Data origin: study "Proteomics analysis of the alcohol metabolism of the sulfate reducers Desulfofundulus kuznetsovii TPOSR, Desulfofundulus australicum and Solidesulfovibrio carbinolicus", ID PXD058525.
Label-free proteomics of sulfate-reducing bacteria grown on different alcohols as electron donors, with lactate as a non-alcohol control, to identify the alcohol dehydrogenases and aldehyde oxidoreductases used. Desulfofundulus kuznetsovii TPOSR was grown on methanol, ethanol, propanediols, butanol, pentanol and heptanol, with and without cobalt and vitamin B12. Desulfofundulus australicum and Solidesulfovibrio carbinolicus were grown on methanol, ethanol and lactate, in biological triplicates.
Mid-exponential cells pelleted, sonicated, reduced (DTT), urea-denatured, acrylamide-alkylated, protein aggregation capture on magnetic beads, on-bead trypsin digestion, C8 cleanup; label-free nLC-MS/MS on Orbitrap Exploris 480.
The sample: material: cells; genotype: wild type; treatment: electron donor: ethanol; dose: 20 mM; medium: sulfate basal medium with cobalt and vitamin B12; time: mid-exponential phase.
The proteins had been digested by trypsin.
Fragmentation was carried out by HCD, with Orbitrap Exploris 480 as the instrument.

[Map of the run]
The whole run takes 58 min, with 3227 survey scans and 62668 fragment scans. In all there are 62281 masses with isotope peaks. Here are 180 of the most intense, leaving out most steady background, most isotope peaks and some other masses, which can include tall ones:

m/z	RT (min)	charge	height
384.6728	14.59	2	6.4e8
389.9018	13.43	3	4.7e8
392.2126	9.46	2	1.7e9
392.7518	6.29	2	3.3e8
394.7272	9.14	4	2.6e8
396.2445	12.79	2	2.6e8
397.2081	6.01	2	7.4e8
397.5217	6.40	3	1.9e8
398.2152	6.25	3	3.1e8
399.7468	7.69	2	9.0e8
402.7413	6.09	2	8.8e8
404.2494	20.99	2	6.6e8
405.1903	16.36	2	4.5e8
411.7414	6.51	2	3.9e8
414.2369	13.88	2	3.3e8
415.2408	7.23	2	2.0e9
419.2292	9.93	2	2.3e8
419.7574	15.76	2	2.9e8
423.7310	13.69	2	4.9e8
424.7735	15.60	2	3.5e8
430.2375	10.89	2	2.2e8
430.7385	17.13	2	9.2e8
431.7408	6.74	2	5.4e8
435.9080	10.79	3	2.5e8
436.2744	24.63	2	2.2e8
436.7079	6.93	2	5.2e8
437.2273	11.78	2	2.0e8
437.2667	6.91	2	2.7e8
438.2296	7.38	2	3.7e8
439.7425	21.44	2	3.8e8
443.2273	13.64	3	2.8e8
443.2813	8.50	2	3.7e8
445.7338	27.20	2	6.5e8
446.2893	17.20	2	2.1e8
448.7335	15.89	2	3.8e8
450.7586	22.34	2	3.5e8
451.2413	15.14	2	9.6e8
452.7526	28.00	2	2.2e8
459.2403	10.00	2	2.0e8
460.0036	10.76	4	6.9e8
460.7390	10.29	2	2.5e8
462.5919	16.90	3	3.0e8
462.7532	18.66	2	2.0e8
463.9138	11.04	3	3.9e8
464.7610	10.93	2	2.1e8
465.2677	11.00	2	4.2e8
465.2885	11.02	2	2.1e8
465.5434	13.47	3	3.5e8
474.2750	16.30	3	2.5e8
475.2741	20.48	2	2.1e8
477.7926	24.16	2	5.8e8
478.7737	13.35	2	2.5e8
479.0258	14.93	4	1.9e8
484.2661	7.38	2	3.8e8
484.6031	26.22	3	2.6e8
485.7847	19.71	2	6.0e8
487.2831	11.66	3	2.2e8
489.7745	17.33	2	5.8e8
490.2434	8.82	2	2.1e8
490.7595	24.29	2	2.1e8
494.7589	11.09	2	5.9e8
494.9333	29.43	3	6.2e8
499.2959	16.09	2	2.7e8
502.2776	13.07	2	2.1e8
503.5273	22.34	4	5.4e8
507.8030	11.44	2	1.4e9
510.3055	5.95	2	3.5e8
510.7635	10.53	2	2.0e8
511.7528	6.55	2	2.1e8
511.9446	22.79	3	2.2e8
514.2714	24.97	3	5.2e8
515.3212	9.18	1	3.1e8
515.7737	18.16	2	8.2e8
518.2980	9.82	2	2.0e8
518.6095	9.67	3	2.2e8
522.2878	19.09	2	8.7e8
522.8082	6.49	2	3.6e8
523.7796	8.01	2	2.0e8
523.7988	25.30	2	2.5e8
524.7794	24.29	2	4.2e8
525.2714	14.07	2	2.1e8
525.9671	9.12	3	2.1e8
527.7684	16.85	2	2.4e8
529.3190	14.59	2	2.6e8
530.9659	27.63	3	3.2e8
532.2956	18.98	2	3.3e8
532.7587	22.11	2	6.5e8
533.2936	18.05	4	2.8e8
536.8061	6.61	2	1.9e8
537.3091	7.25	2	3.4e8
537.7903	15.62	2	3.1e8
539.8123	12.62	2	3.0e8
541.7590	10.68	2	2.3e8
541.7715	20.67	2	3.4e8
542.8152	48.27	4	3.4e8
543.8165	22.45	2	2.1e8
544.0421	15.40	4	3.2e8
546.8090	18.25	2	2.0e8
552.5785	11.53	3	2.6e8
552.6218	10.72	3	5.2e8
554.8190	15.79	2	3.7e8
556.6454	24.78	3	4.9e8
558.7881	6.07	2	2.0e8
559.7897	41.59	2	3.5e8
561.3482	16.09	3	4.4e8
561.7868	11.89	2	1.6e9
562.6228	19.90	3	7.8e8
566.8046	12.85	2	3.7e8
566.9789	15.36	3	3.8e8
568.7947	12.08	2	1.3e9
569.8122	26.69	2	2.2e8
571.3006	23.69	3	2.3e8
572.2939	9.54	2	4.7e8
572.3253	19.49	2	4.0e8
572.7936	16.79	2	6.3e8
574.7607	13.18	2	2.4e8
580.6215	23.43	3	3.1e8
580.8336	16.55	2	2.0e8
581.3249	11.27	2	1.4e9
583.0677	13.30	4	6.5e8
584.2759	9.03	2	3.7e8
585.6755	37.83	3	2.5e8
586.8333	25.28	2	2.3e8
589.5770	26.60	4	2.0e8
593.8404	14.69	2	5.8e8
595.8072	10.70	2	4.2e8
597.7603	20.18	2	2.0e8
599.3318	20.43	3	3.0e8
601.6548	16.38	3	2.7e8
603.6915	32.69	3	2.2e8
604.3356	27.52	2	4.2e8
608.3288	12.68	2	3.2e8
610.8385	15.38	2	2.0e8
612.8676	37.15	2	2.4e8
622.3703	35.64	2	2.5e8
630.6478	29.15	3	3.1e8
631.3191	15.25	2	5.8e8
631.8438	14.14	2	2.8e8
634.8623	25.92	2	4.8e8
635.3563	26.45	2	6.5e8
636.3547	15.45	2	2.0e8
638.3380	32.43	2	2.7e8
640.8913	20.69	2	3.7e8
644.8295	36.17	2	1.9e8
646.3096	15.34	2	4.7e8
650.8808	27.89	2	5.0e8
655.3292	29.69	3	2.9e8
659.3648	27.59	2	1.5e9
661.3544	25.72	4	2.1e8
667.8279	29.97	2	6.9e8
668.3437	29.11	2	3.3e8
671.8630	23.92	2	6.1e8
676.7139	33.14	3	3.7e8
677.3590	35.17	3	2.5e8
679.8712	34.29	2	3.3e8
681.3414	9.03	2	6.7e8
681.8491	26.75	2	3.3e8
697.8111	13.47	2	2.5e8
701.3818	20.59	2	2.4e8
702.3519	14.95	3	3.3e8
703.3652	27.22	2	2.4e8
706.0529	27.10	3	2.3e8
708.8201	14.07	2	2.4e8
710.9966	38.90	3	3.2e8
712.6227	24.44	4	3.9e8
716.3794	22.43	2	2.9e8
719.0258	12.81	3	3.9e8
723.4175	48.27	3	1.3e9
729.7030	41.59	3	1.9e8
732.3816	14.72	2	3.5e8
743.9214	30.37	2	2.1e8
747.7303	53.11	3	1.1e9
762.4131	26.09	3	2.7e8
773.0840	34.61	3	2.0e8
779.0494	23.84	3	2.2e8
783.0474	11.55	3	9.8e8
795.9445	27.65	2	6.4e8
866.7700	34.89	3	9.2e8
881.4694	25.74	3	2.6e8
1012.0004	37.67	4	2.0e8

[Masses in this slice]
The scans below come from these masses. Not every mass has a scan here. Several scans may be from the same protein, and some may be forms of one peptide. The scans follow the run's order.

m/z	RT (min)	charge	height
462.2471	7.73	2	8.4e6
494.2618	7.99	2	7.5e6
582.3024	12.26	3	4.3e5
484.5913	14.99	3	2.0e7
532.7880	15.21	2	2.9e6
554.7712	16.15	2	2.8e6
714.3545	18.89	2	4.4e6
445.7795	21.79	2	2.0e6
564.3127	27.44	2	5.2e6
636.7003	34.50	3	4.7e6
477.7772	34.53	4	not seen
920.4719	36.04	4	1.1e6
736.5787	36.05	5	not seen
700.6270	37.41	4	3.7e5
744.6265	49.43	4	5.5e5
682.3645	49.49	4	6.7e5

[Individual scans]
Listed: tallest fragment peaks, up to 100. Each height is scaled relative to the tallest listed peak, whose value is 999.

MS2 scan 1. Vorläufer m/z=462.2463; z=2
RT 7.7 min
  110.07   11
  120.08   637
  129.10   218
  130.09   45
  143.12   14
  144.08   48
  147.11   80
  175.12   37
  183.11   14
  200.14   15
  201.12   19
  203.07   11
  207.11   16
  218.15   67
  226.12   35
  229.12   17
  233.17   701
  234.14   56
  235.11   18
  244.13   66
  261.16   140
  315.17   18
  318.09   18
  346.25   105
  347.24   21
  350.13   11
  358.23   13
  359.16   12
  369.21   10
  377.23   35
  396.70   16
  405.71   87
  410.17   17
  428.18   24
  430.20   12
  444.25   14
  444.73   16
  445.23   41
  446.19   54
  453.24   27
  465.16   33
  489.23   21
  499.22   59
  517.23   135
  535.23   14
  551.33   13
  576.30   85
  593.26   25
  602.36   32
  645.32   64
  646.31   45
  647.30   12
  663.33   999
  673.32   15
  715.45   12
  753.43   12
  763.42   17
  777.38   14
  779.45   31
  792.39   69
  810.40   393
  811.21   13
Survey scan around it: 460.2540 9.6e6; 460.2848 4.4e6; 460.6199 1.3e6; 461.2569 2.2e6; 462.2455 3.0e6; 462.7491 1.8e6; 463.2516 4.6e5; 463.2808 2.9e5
Best candidate: LFSDDKAK
Probability correct: 95%
Source protein: Citramalate synthase (C3Y92_08155, A0A4P6HJ41, Solidesulfovibrio carbinolicus)
Marked peaks: 120.08 imm. F | 129.10 y1-18 | 130.09 y1-17 | 147.11 y1 | 200.14 y2-18 | 201.12 y2-17 | 203.07 int. SD | 207.11 int. FS-28 | 218.15 y2 | 233.17 a2 | 235.11 int. FS | 244.13 int. DK | 261.16 b2 | 315.17 int. DKA | 318.09 int. SDD | 346.25 y3 | 350.13 int. FSD | 359.16 int. DDK | 396.70 y7-18^2+ | 405.71 y7^2+ | 430.20 int. DDKA | 444.25 y4-17 | 446.19 int. SDDK | 453.24 parent-18^2+ | 465.16 int. FSDD | 576.30 y5 | 645.32 y6-18 | 646.31 y6-17 | 663.33 y6 | 777.38 b7 | 792.39 y7-18 | 810.40 y7

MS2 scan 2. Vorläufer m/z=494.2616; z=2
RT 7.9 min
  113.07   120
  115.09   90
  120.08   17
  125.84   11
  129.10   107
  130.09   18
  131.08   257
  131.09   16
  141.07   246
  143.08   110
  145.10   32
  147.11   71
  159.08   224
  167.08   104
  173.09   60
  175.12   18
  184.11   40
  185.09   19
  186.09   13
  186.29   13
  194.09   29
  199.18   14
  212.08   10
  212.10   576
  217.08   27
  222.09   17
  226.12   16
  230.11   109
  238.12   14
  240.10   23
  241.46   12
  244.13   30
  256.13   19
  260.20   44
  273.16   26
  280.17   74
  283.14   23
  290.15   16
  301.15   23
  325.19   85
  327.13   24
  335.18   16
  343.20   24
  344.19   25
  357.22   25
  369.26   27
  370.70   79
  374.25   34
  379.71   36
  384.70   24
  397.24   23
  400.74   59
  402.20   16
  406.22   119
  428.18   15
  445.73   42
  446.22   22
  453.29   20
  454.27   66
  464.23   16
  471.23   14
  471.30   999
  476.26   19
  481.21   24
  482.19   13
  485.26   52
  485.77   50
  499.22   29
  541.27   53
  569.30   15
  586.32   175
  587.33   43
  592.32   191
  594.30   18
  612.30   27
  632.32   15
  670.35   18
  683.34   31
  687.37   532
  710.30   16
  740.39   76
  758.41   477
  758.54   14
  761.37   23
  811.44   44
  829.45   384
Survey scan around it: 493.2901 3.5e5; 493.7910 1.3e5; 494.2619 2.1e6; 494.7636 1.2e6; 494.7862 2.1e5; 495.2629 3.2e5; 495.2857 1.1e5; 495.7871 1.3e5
Best candidate: GTAATDPNLK
Probability correct: 99%
Source protein: Citramalate synthase (C3Y92_08155, A0A4P6HJ41, Solidesulfovibrio carbinolicus)
Marked peaks: 115.09 int. AA-28 | 129.10 y1-18 | 130.09 y1-17 | 131.08 a2 | 141.07 b2-18 | 143.08 int. AA | 145.10 int. TA-28 | 147.11 y1 | 159.08 b2 | 173.09 int. TA | 212.10 b3-18 | 217.08 int. TD | 226.12 int. TAA-18 | 230.11 b3 | 244.13 int. TAA | 260.20 y2 | 273.16 a4 | 283.14 b4-18 | 301.15 b4 | 325.19 int. PNL | 327.13 int. DPN | 335.18 y6-18^2+ | 344.19 y6^2+ | 357.22 y3-17 | 370.70 y7-18^2+ | 374.25 y3 | 379.71 y7^2+ | 402.20 b5 | 406.22 y8-18^2+ | 428.18 int. TDPN | 454.27 y4-17 | 471.30 y4 | 485.26 parent-18^2+ | 499.22 b6-18 | 569.30 y5-17 | 586.32 y5 | 670.35 y6-17 | 687.37 y6 | 740.39 y7-18 | 758.41 y7 | 811.44 y8-18 | 829.45 y8

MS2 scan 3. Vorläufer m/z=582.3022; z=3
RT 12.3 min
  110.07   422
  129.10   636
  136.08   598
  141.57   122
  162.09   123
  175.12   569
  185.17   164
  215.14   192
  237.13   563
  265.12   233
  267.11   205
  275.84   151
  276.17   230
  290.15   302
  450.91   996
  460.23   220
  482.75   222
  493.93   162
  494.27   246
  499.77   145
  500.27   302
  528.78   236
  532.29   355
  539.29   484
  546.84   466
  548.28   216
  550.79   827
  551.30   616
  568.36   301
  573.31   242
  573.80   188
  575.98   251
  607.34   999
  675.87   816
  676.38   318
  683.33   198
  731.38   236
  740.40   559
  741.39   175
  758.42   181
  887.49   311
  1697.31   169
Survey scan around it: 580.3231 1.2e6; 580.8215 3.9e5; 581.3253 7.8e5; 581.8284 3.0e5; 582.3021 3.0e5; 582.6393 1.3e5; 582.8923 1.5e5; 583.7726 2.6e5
Best candidate: TYEHITPETVGNARR with an M+1 precursor
Probability correct: 99%
Source protein: Citramalate synthase (C3Y92_08155, A0A4P6HJ41, Solidesulfovibrio carbinolicus)
Marked peaks: 110.07 imm. H | 136.08 imm. Y | 175.12 y1 | 215.14 int. IT | 237.13 a2 | 265.12 b2 | 450.91 y12^3+ | 493.93 y13^3+ | 494.27 y13^3+ M+1 | 500.27 y9^2+ | 548.28 y14^3+ | 550.79 y10^2+ | 573.31 y5 | 607.34 y11^2+ | 675.87 y12^2+ | 731.38 y13-18^2+ | 740.40 y13^2+

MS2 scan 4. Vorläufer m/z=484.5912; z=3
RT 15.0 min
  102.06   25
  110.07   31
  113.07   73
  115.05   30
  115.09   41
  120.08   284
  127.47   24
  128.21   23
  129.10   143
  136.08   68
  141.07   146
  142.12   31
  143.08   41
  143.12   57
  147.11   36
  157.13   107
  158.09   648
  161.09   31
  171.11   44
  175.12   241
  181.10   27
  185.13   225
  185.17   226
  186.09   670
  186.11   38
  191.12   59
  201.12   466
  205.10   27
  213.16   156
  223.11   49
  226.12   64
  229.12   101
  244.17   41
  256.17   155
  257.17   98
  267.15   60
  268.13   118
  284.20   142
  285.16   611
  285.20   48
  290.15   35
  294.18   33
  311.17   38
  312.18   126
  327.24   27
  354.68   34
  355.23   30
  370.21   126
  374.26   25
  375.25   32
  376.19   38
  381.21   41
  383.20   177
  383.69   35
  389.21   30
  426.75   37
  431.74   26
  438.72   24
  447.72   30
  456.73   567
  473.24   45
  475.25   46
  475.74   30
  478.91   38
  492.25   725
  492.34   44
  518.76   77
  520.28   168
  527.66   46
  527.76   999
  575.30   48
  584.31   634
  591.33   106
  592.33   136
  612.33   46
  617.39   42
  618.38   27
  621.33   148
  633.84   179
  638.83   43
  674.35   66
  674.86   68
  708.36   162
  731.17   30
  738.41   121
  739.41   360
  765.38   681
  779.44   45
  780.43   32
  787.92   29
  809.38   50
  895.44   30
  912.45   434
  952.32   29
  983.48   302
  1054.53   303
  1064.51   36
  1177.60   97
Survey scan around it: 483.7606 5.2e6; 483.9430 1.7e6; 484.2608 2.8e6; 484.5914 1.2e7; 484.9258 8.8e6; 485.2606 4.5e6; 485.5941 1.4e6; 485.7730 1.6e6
Best candidate: NAVIAAFGSTHAHR
Probability correct: 99%
Source protein: Citramalate synthase (C3Y92_08155, A0A4P6HJ41, Solidesulfovibrio carbinolicus)
Marked peaks: 110.07 imm. H | 115.09 int. AA-28 | 120.08 imm. F | 143.08 int. AA | 143.12 int. AV-28 | 157.13 int. IA-28 | 158.09 a2 | 171.11 int. AV | 175.12 y1 | 185.13 int. IA | 185.17 int. VI-28 | 186.09 b2 | 205.10 int. FG | 213.16 int. VI | 256.17 int. IAA | 257.17 a3 | 267.15 b3-18 | 268.13 b3-17 | 284.20 int. AVI | 285.16 b3 | 290.15 int. AAF | 311.17 y5^2+ | 312.18 y2 | 354.68 y6^2+ | 355.23 int. AVIA | 381.21 b4-17 | 383.20 y7^2+ | 447.72 y8-18^2+ | 456.73 y8^2+ | 478.91 parent-17^3+ | 492.25 y9^2+ | 518.76 y10-18^2+ | 520.28 y4 | 527.76 y10^2+ | 575.30 y11-18^2+ | 584.31 y11^2+ | 621.33 y5 | 633.84 y12^2+ | 708.36 y6 | 765.38 y7 | 912.45 y8 | 983.48 y9 | 1054.53 y10

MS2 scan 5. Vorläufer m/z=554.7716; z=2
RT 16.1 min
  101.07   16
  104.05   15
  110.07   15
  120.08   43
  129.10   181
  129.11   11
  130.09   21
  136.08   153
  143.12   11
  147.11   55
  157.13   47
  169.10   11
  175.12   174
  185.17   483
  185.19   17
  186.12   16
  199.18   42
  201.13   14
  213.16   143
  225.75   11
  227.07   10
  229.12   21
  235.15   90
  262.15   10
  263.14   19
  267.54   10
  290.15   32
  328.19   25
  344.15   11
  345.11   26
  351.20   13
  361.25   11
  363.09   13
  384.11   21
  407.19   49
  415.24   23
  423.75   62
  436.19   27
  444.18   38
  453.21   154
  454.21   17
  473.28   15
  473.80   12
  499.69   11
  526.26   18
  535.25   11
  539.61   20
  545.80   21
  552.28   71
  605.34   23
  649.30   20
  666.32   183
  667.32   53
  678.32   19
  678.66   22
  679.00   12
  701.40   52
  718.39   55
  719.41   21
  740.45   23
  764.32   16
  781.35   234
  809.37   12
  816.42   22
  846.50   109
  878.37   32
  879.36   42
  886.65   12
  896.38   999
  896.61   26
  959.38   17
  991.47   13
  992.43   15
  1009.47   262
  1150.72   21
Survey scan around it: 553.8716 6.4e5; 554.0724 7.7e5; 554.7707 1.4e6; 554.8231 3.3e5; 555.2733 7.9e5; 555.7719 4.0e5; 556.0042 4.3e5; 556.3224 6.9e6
Best candidate: VLDDNVYDR
Probability correct: 99%
Source protein: Citramalate synthase (C3Y92_08155, A0A4P6HJ41, Solidesulfovibrio carbinolicus)
Marked peaks: 129.11 imm. R | 136.08 imm. Y | 175.12 y1 | 185.17 a2 | 201.13 int. LD-28 | 213.16 b2 | 229.12 int. LD | 235.15 int. VY-28 | 263.14 int. VY | 290.15 y2 | 328.19 b3 | 345.11 int. DDN | 436.19 y3-17 | 444.18 int. DDNV | 453.21 y3 | 535.25 y4-17 | 552.28 y4 | 649.30 y5-17 | 666.32 y5 | 764.32 y6-17 | 781.35 y6 | 878.37 y7-18 | 879.36 y7-17 | 896.38 y7 | 992.43 y8-17 | 1009.47 y8

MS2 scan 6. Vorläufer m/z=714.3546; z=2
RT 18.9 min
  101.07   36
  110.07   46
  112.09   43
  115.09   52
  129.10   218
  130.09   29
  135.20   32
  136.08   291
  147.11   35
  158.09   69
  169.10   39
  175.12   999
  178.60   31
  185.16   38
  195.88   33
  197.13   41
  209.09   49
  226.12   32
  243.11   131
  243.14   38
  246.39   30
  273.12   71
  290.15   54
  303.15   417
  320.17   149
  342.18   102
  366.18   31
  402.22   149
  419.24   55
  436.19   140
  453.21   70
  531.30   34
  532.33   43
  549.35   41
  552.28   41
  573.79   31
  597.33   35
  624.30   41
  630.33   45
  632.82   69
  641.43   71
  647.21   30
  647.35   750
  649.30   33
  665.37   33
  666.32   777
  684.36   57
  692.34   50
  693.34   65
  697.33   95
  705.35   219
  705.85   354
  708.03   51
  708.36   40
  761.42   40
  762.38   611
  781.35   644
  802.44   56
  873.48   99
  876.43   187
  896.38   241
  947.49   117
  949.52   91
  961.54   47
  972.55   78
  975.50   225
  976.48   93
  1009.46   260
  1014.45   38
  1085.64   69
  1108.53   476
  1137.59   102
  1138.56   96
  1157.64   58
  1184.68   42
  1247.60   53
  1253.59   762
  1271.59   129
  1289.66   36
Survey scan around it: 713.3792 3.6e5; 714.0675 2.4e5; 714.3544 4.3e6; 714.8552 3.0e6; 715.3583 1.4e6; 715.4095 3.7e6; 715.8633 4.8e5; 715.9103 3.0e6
Relative to scan 5, this peptide measures about 319.17 Da heavier. Shared peaks include scan 5's y1, y2, y3, y4, y5, y6, y7 and y8. Moved by the same mass: scan 5's b2 to 532.33 (b4 here), b3 to 647.35 (b5 here).
Best candidate: YRVLDDNVYDR
Probability correct: 99%
Source protein: Citramalate synthase (C3Y92_08155, A0A4P6HJ41, Solidesulfovibrio carbinolicus)
Marked peaks: 112.09 imm. R-17 | 136.08 imm. Y | 158.09 y1-17 | 175.12 y1 | 273.12 y2-17 | 290.15 y2 | 303.15 b2-17 | 320.17 b2 | 402.22 b3-17 | 419.24 b3 | 436.19 y3-17 | 453.21 y3 | 532.33 b4 | 552.28 y4 | 624.30 y10-17^2+ | 630.33 b5-17 | 632.82 y10^2+ | 647.35 b5 | 649.30 y5-17 | 666.32 y5 | 705.35 parent-18^2+ | 705.85 parent-17^2+ | 762.38 b6 | 781.35 y6 | 876.43 b7 | 896.38 y7 | 947.49 a8 | 975.50 b8 | 1009.46 y8 | 1108.53 y9 | 1138.56 b9 | 1247.60 y10-17 | 1253.59 b10
Another precursor seems to contribute: NQVIVAPTTAAVSR/2 at m/z 713.91, with 243.11 b2 | 342.18 b3 | 802.44 y8 | 873.48 y9 | 972.55 y10 | 1085.64 y11

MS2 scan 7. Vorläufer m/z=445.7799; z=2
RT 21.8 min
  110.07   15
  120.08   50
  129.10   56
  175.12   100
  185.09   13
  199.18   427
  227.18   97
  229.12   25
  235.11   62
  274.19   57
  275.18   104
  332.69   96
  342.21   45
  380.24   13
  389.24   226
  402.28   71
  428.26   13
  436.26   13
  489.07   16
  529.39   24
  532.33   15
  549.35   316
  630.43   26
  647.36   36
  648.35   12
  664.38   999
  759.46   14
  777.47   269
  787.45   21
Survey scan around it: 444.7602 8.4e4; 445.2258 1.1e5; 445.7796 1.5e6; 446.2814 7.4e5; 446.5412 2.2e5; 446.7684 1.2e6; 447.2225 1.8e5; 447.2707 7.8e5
Best candidate: LLDFKVR
Probability correct: 99%
Source protein: Citramalate synthase (C3Y92_08155, A0A4P6HJ41, Solidesulfovibrio carbinolicus)
Marked peaks: 120.08 imm. F | 175.12 y1 | 199.18 a2 | 227.18 b2 | 229.12 int. LD | 274.19 y2 | 275.18 y4^2+ | 332.69 y5^2+ | 342.21 b3 | 389.24 y6^2+ | 402.28 y3 | 532.33 y4-17 | 549.35 y4 | 647.36 y5-17 | 664.38 y5 | 777.47 y6

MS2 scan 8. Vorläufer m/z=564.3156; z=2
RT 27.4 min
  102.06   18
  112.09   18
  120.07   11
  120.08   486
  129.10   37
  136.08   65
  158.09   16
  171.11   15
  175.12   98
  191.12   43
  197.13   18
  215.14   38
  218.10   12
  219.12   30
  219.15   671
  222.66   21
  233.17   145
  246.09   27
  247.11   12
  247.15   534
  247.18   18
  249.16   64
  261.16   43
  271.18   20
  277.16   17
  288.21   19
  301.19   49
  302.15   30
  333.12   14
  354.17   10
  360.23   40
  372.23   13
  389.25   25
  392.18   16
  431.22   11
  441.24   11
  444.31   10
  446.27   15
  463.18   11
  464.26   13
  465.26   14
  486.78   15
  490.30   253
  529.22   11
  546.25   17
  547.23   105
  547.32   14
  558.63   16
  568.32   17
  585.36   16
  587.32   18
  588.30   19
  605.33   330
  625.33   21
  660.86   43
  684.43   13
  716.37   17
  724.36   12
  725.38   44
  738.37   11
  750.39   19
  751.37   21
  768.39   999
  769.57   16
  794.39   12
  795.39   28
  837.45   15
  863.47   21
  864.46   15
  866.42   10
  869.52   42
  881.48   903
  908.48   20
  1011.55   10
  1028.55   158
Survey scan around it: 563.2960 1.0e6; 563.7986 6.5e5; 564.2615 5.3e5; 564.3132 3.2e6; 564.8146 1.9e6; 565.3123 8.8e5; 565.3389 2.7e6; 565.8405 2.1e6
Best candidate: VFIYDTTLR
Probability correct: 90%
Source protein: Citramalate synthase (C3Y92_08155, A0A4P6HJ41, Solidesulfovibrio carbinolicus)
Marked peaks: 112.09 imm. R-17 | 120.08 imm. F | 136.08 imm. Y | 158.09 y1-17 | 175.12 y1 | 197.13 int. TL-18 | 215.14 int. TL | 219.15 a2 | 233.17 int. FI-28 | 247.15 b2 | 249.16 int. IY-28 | 261.16 int. FI | 271.18 y2-17 | 277.16 int. IY | 288.21 y2 | 360.23 b3 | 372.23 y3-17 | 389.25 y3 | 392.18 int. IYD | 431.22 int. DTTL | 441.24 y7^2+ | 490.30 y4 | 587.32 y5-18 | 588.30 y5-17 | 605.33 y5 | 750.39 y6-18 | 751.37 y6-17 | 768.39 y6 | 863.47 y7-18 | 864.46 y7-17 | 881.48 y7 | 1028.55 y8

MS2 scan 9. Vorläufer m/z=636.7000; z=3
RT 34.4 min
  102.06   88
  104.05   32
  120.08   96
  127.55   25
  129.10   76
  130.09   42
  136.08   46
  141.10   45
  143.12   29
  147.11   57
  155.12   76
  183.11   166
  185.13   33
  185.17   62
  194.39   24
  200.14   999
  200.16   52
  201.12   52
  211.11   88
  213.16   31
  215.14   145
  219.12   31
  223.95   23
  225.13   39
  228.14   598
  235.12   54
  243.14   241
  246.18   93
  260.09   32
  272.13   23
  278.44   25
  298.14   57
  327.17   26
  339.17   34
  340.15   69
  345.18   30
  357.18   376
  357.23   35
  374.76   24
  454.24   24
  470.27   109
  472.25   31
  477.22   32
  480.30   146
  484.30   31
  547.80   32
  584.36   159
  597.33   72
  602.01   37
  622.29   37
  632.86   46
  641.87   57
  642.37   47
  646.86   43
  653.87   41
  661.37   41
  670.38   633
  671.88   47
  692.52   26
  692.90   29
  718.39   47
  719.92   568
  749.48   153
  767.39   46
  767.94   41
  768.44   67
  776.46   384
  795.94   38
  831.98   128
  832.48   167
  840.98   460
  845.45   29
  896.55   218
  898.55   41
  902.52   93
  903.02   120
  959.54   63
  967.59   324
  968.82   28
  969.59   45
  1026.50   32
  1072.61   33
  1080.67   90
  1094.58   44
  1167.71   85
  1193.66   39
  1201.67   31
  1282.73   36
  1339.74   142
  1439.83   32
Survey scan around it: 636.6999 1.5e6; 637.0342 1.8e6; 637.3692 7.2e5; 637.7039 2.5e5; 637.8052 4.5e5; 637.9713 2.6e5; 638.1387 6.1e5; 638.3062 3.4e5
Best candidate: NLELVGDSLAFLRPHVK
Probability correct: 99%
Source protein: Citramalate synthase (C3Y92_08155, A0A4P6HJ41, Solidesulfovibrio carbinolicus)
Marked peaks: 102.06 imm. E | 120.08 imm. F | 129.10 y1-18 | 130.09 y1-17 | 147.11 y1 | 183.11 int. SL-18 | 185.13 int. LA | 185.17 int. LV-28 | 200.14 a2 | 201.12 int. SL | 211.11 b2-17 | 213.16 int. LV | 215.14 int. LE-28 | 219.12 int. AF | 228.14 b2 | 235.12 int. PH | 243.14 int. LE | 246.18 y2 | 260.09 int. GDS | 272.13 int. VGD | 339.17 b3-18 | 340.15 b3-17 | 357.18 b3 | 470.27 b4 | 480.30 y4 | 484.30 y8^2+ | 584.36 y10^2+ | 632.86 y11-18^2+ | 641.87 y11^2+ | 661.37 y12-18^2+ | 670.38 y12^2+ | 719.92 y13^2+ | 749.48 y6 | 767.94 y14-17^2+ | 776.46 y14^2+ | 831.98 y15-18^2+ | 832.48 y15-18^2+ M+1 | 840.98 y15^2+ | 896.55 y7 | 967.59 y8 | 1080.67 y9 | 1167.71 y10 | 1282.73 y11 | 1339.74 y12

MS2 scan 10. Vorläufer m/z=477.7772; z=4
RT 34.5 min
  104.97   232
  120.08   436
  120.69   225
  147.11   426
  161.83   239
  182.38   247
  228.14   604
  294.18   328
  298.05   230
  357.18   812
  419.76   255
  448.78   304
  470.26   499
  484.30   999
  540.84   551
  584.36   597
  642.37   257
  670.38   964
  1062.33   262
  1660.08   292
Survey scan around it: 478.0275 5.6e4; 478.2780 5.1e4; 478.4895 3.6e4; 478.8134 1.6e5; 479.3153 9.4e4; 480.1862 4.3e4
Same neutral mass as scan 9, in a different charge state and at about the same time. Recurring here: scan 9's b2, b3, b4, y1, y8^2+, y10^2+ and y12^2+.
Best candidate: NLELVGDSLAFLRPHVK
Probability correct: 99%
Source protein: Citramalate synthase (C3Y92_08155, A0A4P6HJ41, Solidesulfovibrio carbinolicus)
Marked peaks: 120.08 imm. F | 147.11 y1 | 228.14 b2 | 357.18 b3 | 448.78 y7^2+ | 470.26 b4 | 484.30 y8^2+ | 540.84 y9^2+ | 584.36 y10^2+ | 670.38 y12^2+

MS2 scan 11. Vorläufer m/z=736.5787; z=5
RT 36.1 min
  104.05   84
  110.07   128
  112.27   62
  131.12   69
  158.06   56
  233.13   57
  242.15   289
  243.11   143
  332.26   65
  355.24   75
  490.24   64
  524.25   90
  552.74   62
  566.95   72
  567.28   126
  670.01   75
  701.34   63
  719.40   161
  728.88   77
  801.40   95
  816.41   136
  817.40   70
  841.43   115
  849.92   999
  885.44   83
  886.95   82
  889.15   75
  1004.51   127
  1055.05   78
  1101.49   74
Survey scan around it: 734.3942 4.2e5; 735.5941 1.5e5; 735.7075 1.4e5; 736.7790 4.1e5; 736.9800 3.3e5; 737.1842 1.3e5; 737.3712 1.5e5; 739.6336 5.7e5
Best candidate: LQLITPTAHFVSEMVNQAPPSNQPYVGDAAFAHK
Probability correct: 60%
Runners-up: anything else [40%]
Source protein: Citramalate synthase (C3Y92_08155, A0A4P6HJ41, Solidesulfovibrio carbinolicus), if the peptide is right
Marked peaks: 104.05 imm. M | 110.07 imm. H | 242.15 b2 | 243.11 int. NQ | 355.24 b3 | 524.25 int. PPSNQ | 566.95 y16^3+ | 567.28 y16^3+ M+1 | 719.40 b13^2+ | 801.40 y15^2+ | 816.41 y8 | 849.92 y16^2+ | 885.44 y17^2+

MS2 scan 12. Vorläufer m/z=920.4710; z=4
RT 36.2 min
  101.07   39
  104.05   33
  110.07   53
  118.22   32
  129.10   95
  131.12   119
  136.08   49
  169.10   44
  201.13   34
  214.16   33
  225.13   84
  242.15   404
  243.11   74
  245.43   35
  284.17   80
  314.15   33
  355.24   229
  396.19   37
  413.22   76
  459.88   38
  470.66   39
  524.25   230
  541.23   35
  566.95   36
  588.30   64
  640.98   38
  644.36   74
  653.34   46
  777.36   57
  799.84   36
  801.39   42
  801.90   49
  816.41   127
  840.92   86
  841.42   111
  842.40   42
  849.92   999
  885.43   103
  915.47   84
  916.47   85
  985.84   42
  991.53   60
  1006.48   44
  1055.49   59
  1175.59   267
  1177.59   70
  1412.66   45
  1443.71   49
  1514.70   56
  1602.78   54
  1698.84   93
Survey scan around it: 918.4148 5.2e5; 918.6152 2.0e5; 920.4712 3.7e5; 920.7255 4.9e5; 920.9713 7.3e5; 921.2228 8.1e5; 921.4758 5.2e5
Best candidate: LQLITPTAHFVSEMVNQAPPSNQPYVGDAAFAHK
Probability correct: 90%
Source protein: Citramalate synthase (C3Y92_08155, A0A4P6HJ41, Solidesulfovibrio carbinolicus)
Marked peaks: 101.07 imm. Q | 104.05 imm. M | 110.07 imm. H | 129.10 y1-18 | 136.08 imm. Y | 169.10 int. AP | 214.16 a2 | 225.13 b2-17 | 242.15 b2 | 243.11 int. NQ | 284.17 y2 | 355.24 b3 | 413.22 int. VNQA | 524.25 int. PPSNQ | 566.95 y16^3+ | 588.30 y11^2+ | 644.36 y6 | 801.39 y15^2+ | 816.41 y8 | 840.92 y16-18^2+ | 841.42 y16-17^2+ | 849.92 y16^2+ | 885.43 y17^2+ | 915.47 y9 | 916.47 y9 M+1 | 1006.48 y19^2+ | 1175.59 y11 | 1412.66 y26-17^2+ | 1698.84 y16

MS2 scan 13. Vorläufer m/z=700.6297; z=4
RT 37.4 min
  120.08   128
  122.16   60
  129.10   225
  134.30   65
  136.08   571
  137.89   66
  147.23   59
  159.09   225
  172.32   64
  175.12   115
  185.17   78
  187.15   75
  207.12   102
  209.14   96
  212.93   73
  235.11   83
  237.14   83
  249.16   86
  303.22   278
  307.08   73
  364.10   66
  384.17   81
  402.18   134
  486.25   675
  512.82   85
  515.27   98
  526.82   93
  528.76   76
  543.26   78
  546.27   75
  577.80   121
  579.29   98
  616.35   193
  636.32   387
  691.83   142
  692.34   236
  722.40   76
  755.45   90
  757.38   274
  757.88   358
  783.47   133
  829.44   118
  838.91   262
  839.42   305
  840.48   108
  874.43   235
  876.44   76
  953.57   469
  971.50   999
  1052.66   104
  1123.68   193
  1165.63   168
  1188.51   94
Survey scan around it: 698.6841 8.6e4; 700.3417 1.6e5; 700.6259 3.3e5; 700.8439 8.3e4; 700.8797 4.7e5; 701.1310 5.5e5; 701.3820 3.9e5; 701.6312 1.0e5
Best candidate: IALKLDELGVAYIEGGWPGSNPTDKR
Probability correct: 90%
Source protein: Citramalate synthase (C3Y92_08155, A0A4P6HJ41, Solidesulfovibrio carbinolicus)
Marked peaks: 136.08 imm. Y | 159.09 imm. W | 175.12 y1 | 207.12 int. AY-28 | 235.11 int. AY | 303.22 y2 | 486.25 y9^2+ | 526.82 b10^2+ | 579.29 y10^2+ | 616.35 y5 | 636.32 y12^2+ | 691.83 y13-18^2+ | 757.38 y14^2+ | 757.88 y14^2+ M+1 | 783.47 b7 | 838.91 y15^2+ | 839.42 y15^2+ M+1 | 953.57 b9 | 971.50 y9 | 1123.68 b11

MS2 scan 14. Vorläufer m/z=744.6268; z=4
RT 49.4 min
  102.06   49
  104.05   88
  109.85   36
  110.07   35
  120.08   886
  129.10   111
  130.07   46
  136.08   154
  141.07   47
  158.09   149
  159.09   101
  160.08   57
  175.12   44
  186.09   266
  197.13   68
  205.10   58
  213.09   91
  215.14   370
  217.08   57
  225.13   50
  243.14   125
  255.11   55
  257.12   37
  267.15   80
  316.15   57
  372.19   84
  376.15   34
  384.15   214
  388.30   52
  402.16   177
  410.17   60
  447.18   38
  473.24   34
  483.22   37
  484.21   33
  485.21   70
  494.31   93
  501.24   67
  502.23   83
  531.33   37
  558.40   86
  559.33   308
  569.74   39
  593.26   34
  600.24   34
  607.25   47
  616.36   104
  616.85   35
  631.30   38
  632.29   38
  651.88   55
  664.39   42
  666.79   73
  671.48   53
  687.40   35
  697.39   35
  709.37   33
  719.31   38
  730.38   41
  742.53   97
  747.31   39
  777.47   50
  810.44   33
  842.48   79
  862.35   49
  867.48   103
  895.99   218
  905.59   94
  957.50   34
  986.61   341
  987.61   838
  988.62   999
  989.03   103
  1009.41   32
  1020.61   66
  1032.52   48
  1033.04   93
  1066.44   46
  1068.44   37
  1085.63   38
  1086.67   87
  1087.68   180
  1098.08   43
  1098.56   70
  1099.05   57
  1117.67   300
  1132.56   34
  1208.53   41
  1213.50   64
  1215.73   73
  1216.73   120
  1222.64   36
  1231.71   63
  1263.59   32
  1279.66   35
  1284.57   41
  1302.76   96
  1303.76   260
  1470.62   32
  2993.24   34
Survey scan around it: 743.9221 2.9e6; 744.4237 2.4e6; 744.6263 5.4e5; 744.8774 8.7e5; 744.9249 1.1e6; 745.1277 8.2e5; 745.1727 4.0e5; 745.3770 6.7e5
Best candidate: ELFFDAEHFFDGFAANPDYALAVLKK
Probability correct: 90%
Source protein: Citramalate synthase (C3Y92_08155, A0A4P6HJ41, Solidesulfovibrio carbinolicus)
Marked peaks: 102.06 a1 | 110.07 imm. H | 120.08 imm. F | 129.10 y1-18 | 136.08 imm. Y | 215.14 a2 | 225.13 b2-18 | 243.14 b2 | 257.12 int. AAN | 372.19 b3-18 | 376.15 int. PDY | 388.30 y3 | 410.17 int. FFD | 558.40 y5 | 559.33 y10^2+ | 616.36 y11^2+ | 651.88 y12^2+ | 671.48 y6 | 687.40 y13^2+ | 719.31 b12-18^2+ | 742.53 y7 | 905.59 y8 | 1020.61 y9 | 1117.67 y10 | 1231.71 y11 | 1302.76 y12
Another precursor seems to contribute: MTTVEGREMLDYVMSWGPMLLGHKDPDVTAAIR/5 at m/z 744.77, with 175.12 y1 | 531.33 y5 | 842.48 y8 | 957.50 y9 | 1263.59 b11

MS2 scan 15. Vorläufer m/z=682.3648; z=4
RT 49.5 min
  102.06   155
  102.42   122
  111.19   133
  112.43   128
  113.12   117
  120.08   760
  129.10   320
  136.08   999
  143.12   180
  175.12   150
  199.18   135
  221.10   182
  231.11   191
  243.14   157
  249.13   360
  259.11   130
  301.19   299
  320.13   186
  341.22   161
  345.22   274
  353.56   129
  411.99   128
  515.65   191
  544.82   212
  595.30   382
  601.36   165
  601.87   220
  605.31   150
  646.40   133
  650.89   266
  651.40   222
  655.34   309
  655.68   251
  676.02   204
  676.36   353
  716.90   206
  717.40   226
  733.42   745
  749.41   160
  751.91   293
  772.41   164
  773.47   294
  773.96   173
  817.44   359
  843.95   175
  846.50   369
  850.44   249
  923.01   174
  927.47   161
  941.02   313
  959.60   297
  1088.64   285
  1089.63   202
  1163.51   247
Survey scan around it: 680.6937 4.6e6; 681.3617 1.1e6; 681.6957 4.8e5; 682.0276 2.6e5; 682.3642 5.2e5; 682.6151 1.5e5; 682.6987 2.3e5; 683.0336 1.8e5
Best candidate: EFGFDLDKNDPFVLELLSTIKER with an M+1 precursor
Probability correct: 90%
Source protein: Citramalate synthase (C3Y92_08155, A0A4P6HJ41, Solidesulfovibrio carbinolicus)
Marked peaks: 102.06 a1 | 120.08 imm. F | 175.12 y1 | 249.13 a2 | 259.11 b2-18 | 320.13 int. GFD | 515.65 y13^3+ | 544.82 y9^2+ | 601.36 y10^2+ | 646.40 y5 | 650.89 y11^2+ | 733.42 y6 | 846.50 y7 | 959.60 y8 | 1088.64 y9 | 1163.51 b10-18

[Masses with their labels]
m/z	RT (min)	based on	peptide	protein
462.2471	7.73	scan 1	LFSDDKAK	Citramalate synthase (A0A4P6HJ41)
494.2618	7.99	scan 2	GTAATDPNLK	Citramalate synthase (A0A4P6HJ41)
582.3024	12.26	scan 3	TYEHITPETVGNARR with an M+1 precursor	Citramalate synthase (A0A4P6HJ41)
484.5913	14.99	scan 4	NAVIAAFGSTHAHR	Citramalate synthase (A0A4P6HJ41)
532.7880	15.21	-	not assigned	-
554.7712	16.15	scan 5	VLDDNVYDR	Citramalate synthase (A0A4P6HJ41)
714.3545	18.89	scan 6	YRVLDDNVYDR	Citramalate synthase (A0A4P6HJ41)
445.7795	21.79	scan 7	LLDFKVR	Citramalate synthase (A0A4P6HJ41)
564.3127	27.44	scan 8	VFIYDTTLR	Citramalate synthase (A0A4P6HJ41)
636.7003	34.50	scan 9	NLELVGDSLAFLRPHVK	Citramalate synthase (A0A4P6HJ41)
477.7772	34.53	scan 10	NLELVGDSLAFLRPHVK	Citramalate synthase (A0A4P6HJ41)
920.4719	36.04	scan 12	LQLITPTAHFVSEMVNQAPPSNQPYVGDAAFAHK	Citramalate synthase (A0A4P6HJ41)
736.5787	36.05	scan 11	LQLITPTAHFVSEMVNQAPPSNQPYVGDAAFAHK (uncertain)	Citramalate synthase (A0A4P6HJ41), if the peptide is right
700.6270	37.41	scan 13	IALKLDELGVAYIEGGWPGSNPTDKR	Citramalate synthase (A0A4P6HJ41)
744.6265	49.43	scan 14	ELFFDAEHFFDGFAANPDYALAVLKK	Citramalate synthase (A0A4P6HJ41)
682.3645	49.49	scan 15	EFGFDLDKNDPFVLELLSTIKER with an M+1 precursor	Citramalate synthase (A0A4P6HJ41)

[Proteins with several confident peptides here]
- Scans 1, 2, 3, 4, 5, 6, 7, 8, 9, 10, 12, 13, 14 and 15: 13 peptides of Citramalate synthase (C3Y92_08155, A0A4P6HJ41, Solidesulfovibrio carbinolicus). These scans cover residues 4-12, 30-55, 67-90, 122-164, 266-299, 313-327, 345-367, 401-411, 462-468 and 527-534 of its 541 residues. Scan 11 may belong here too.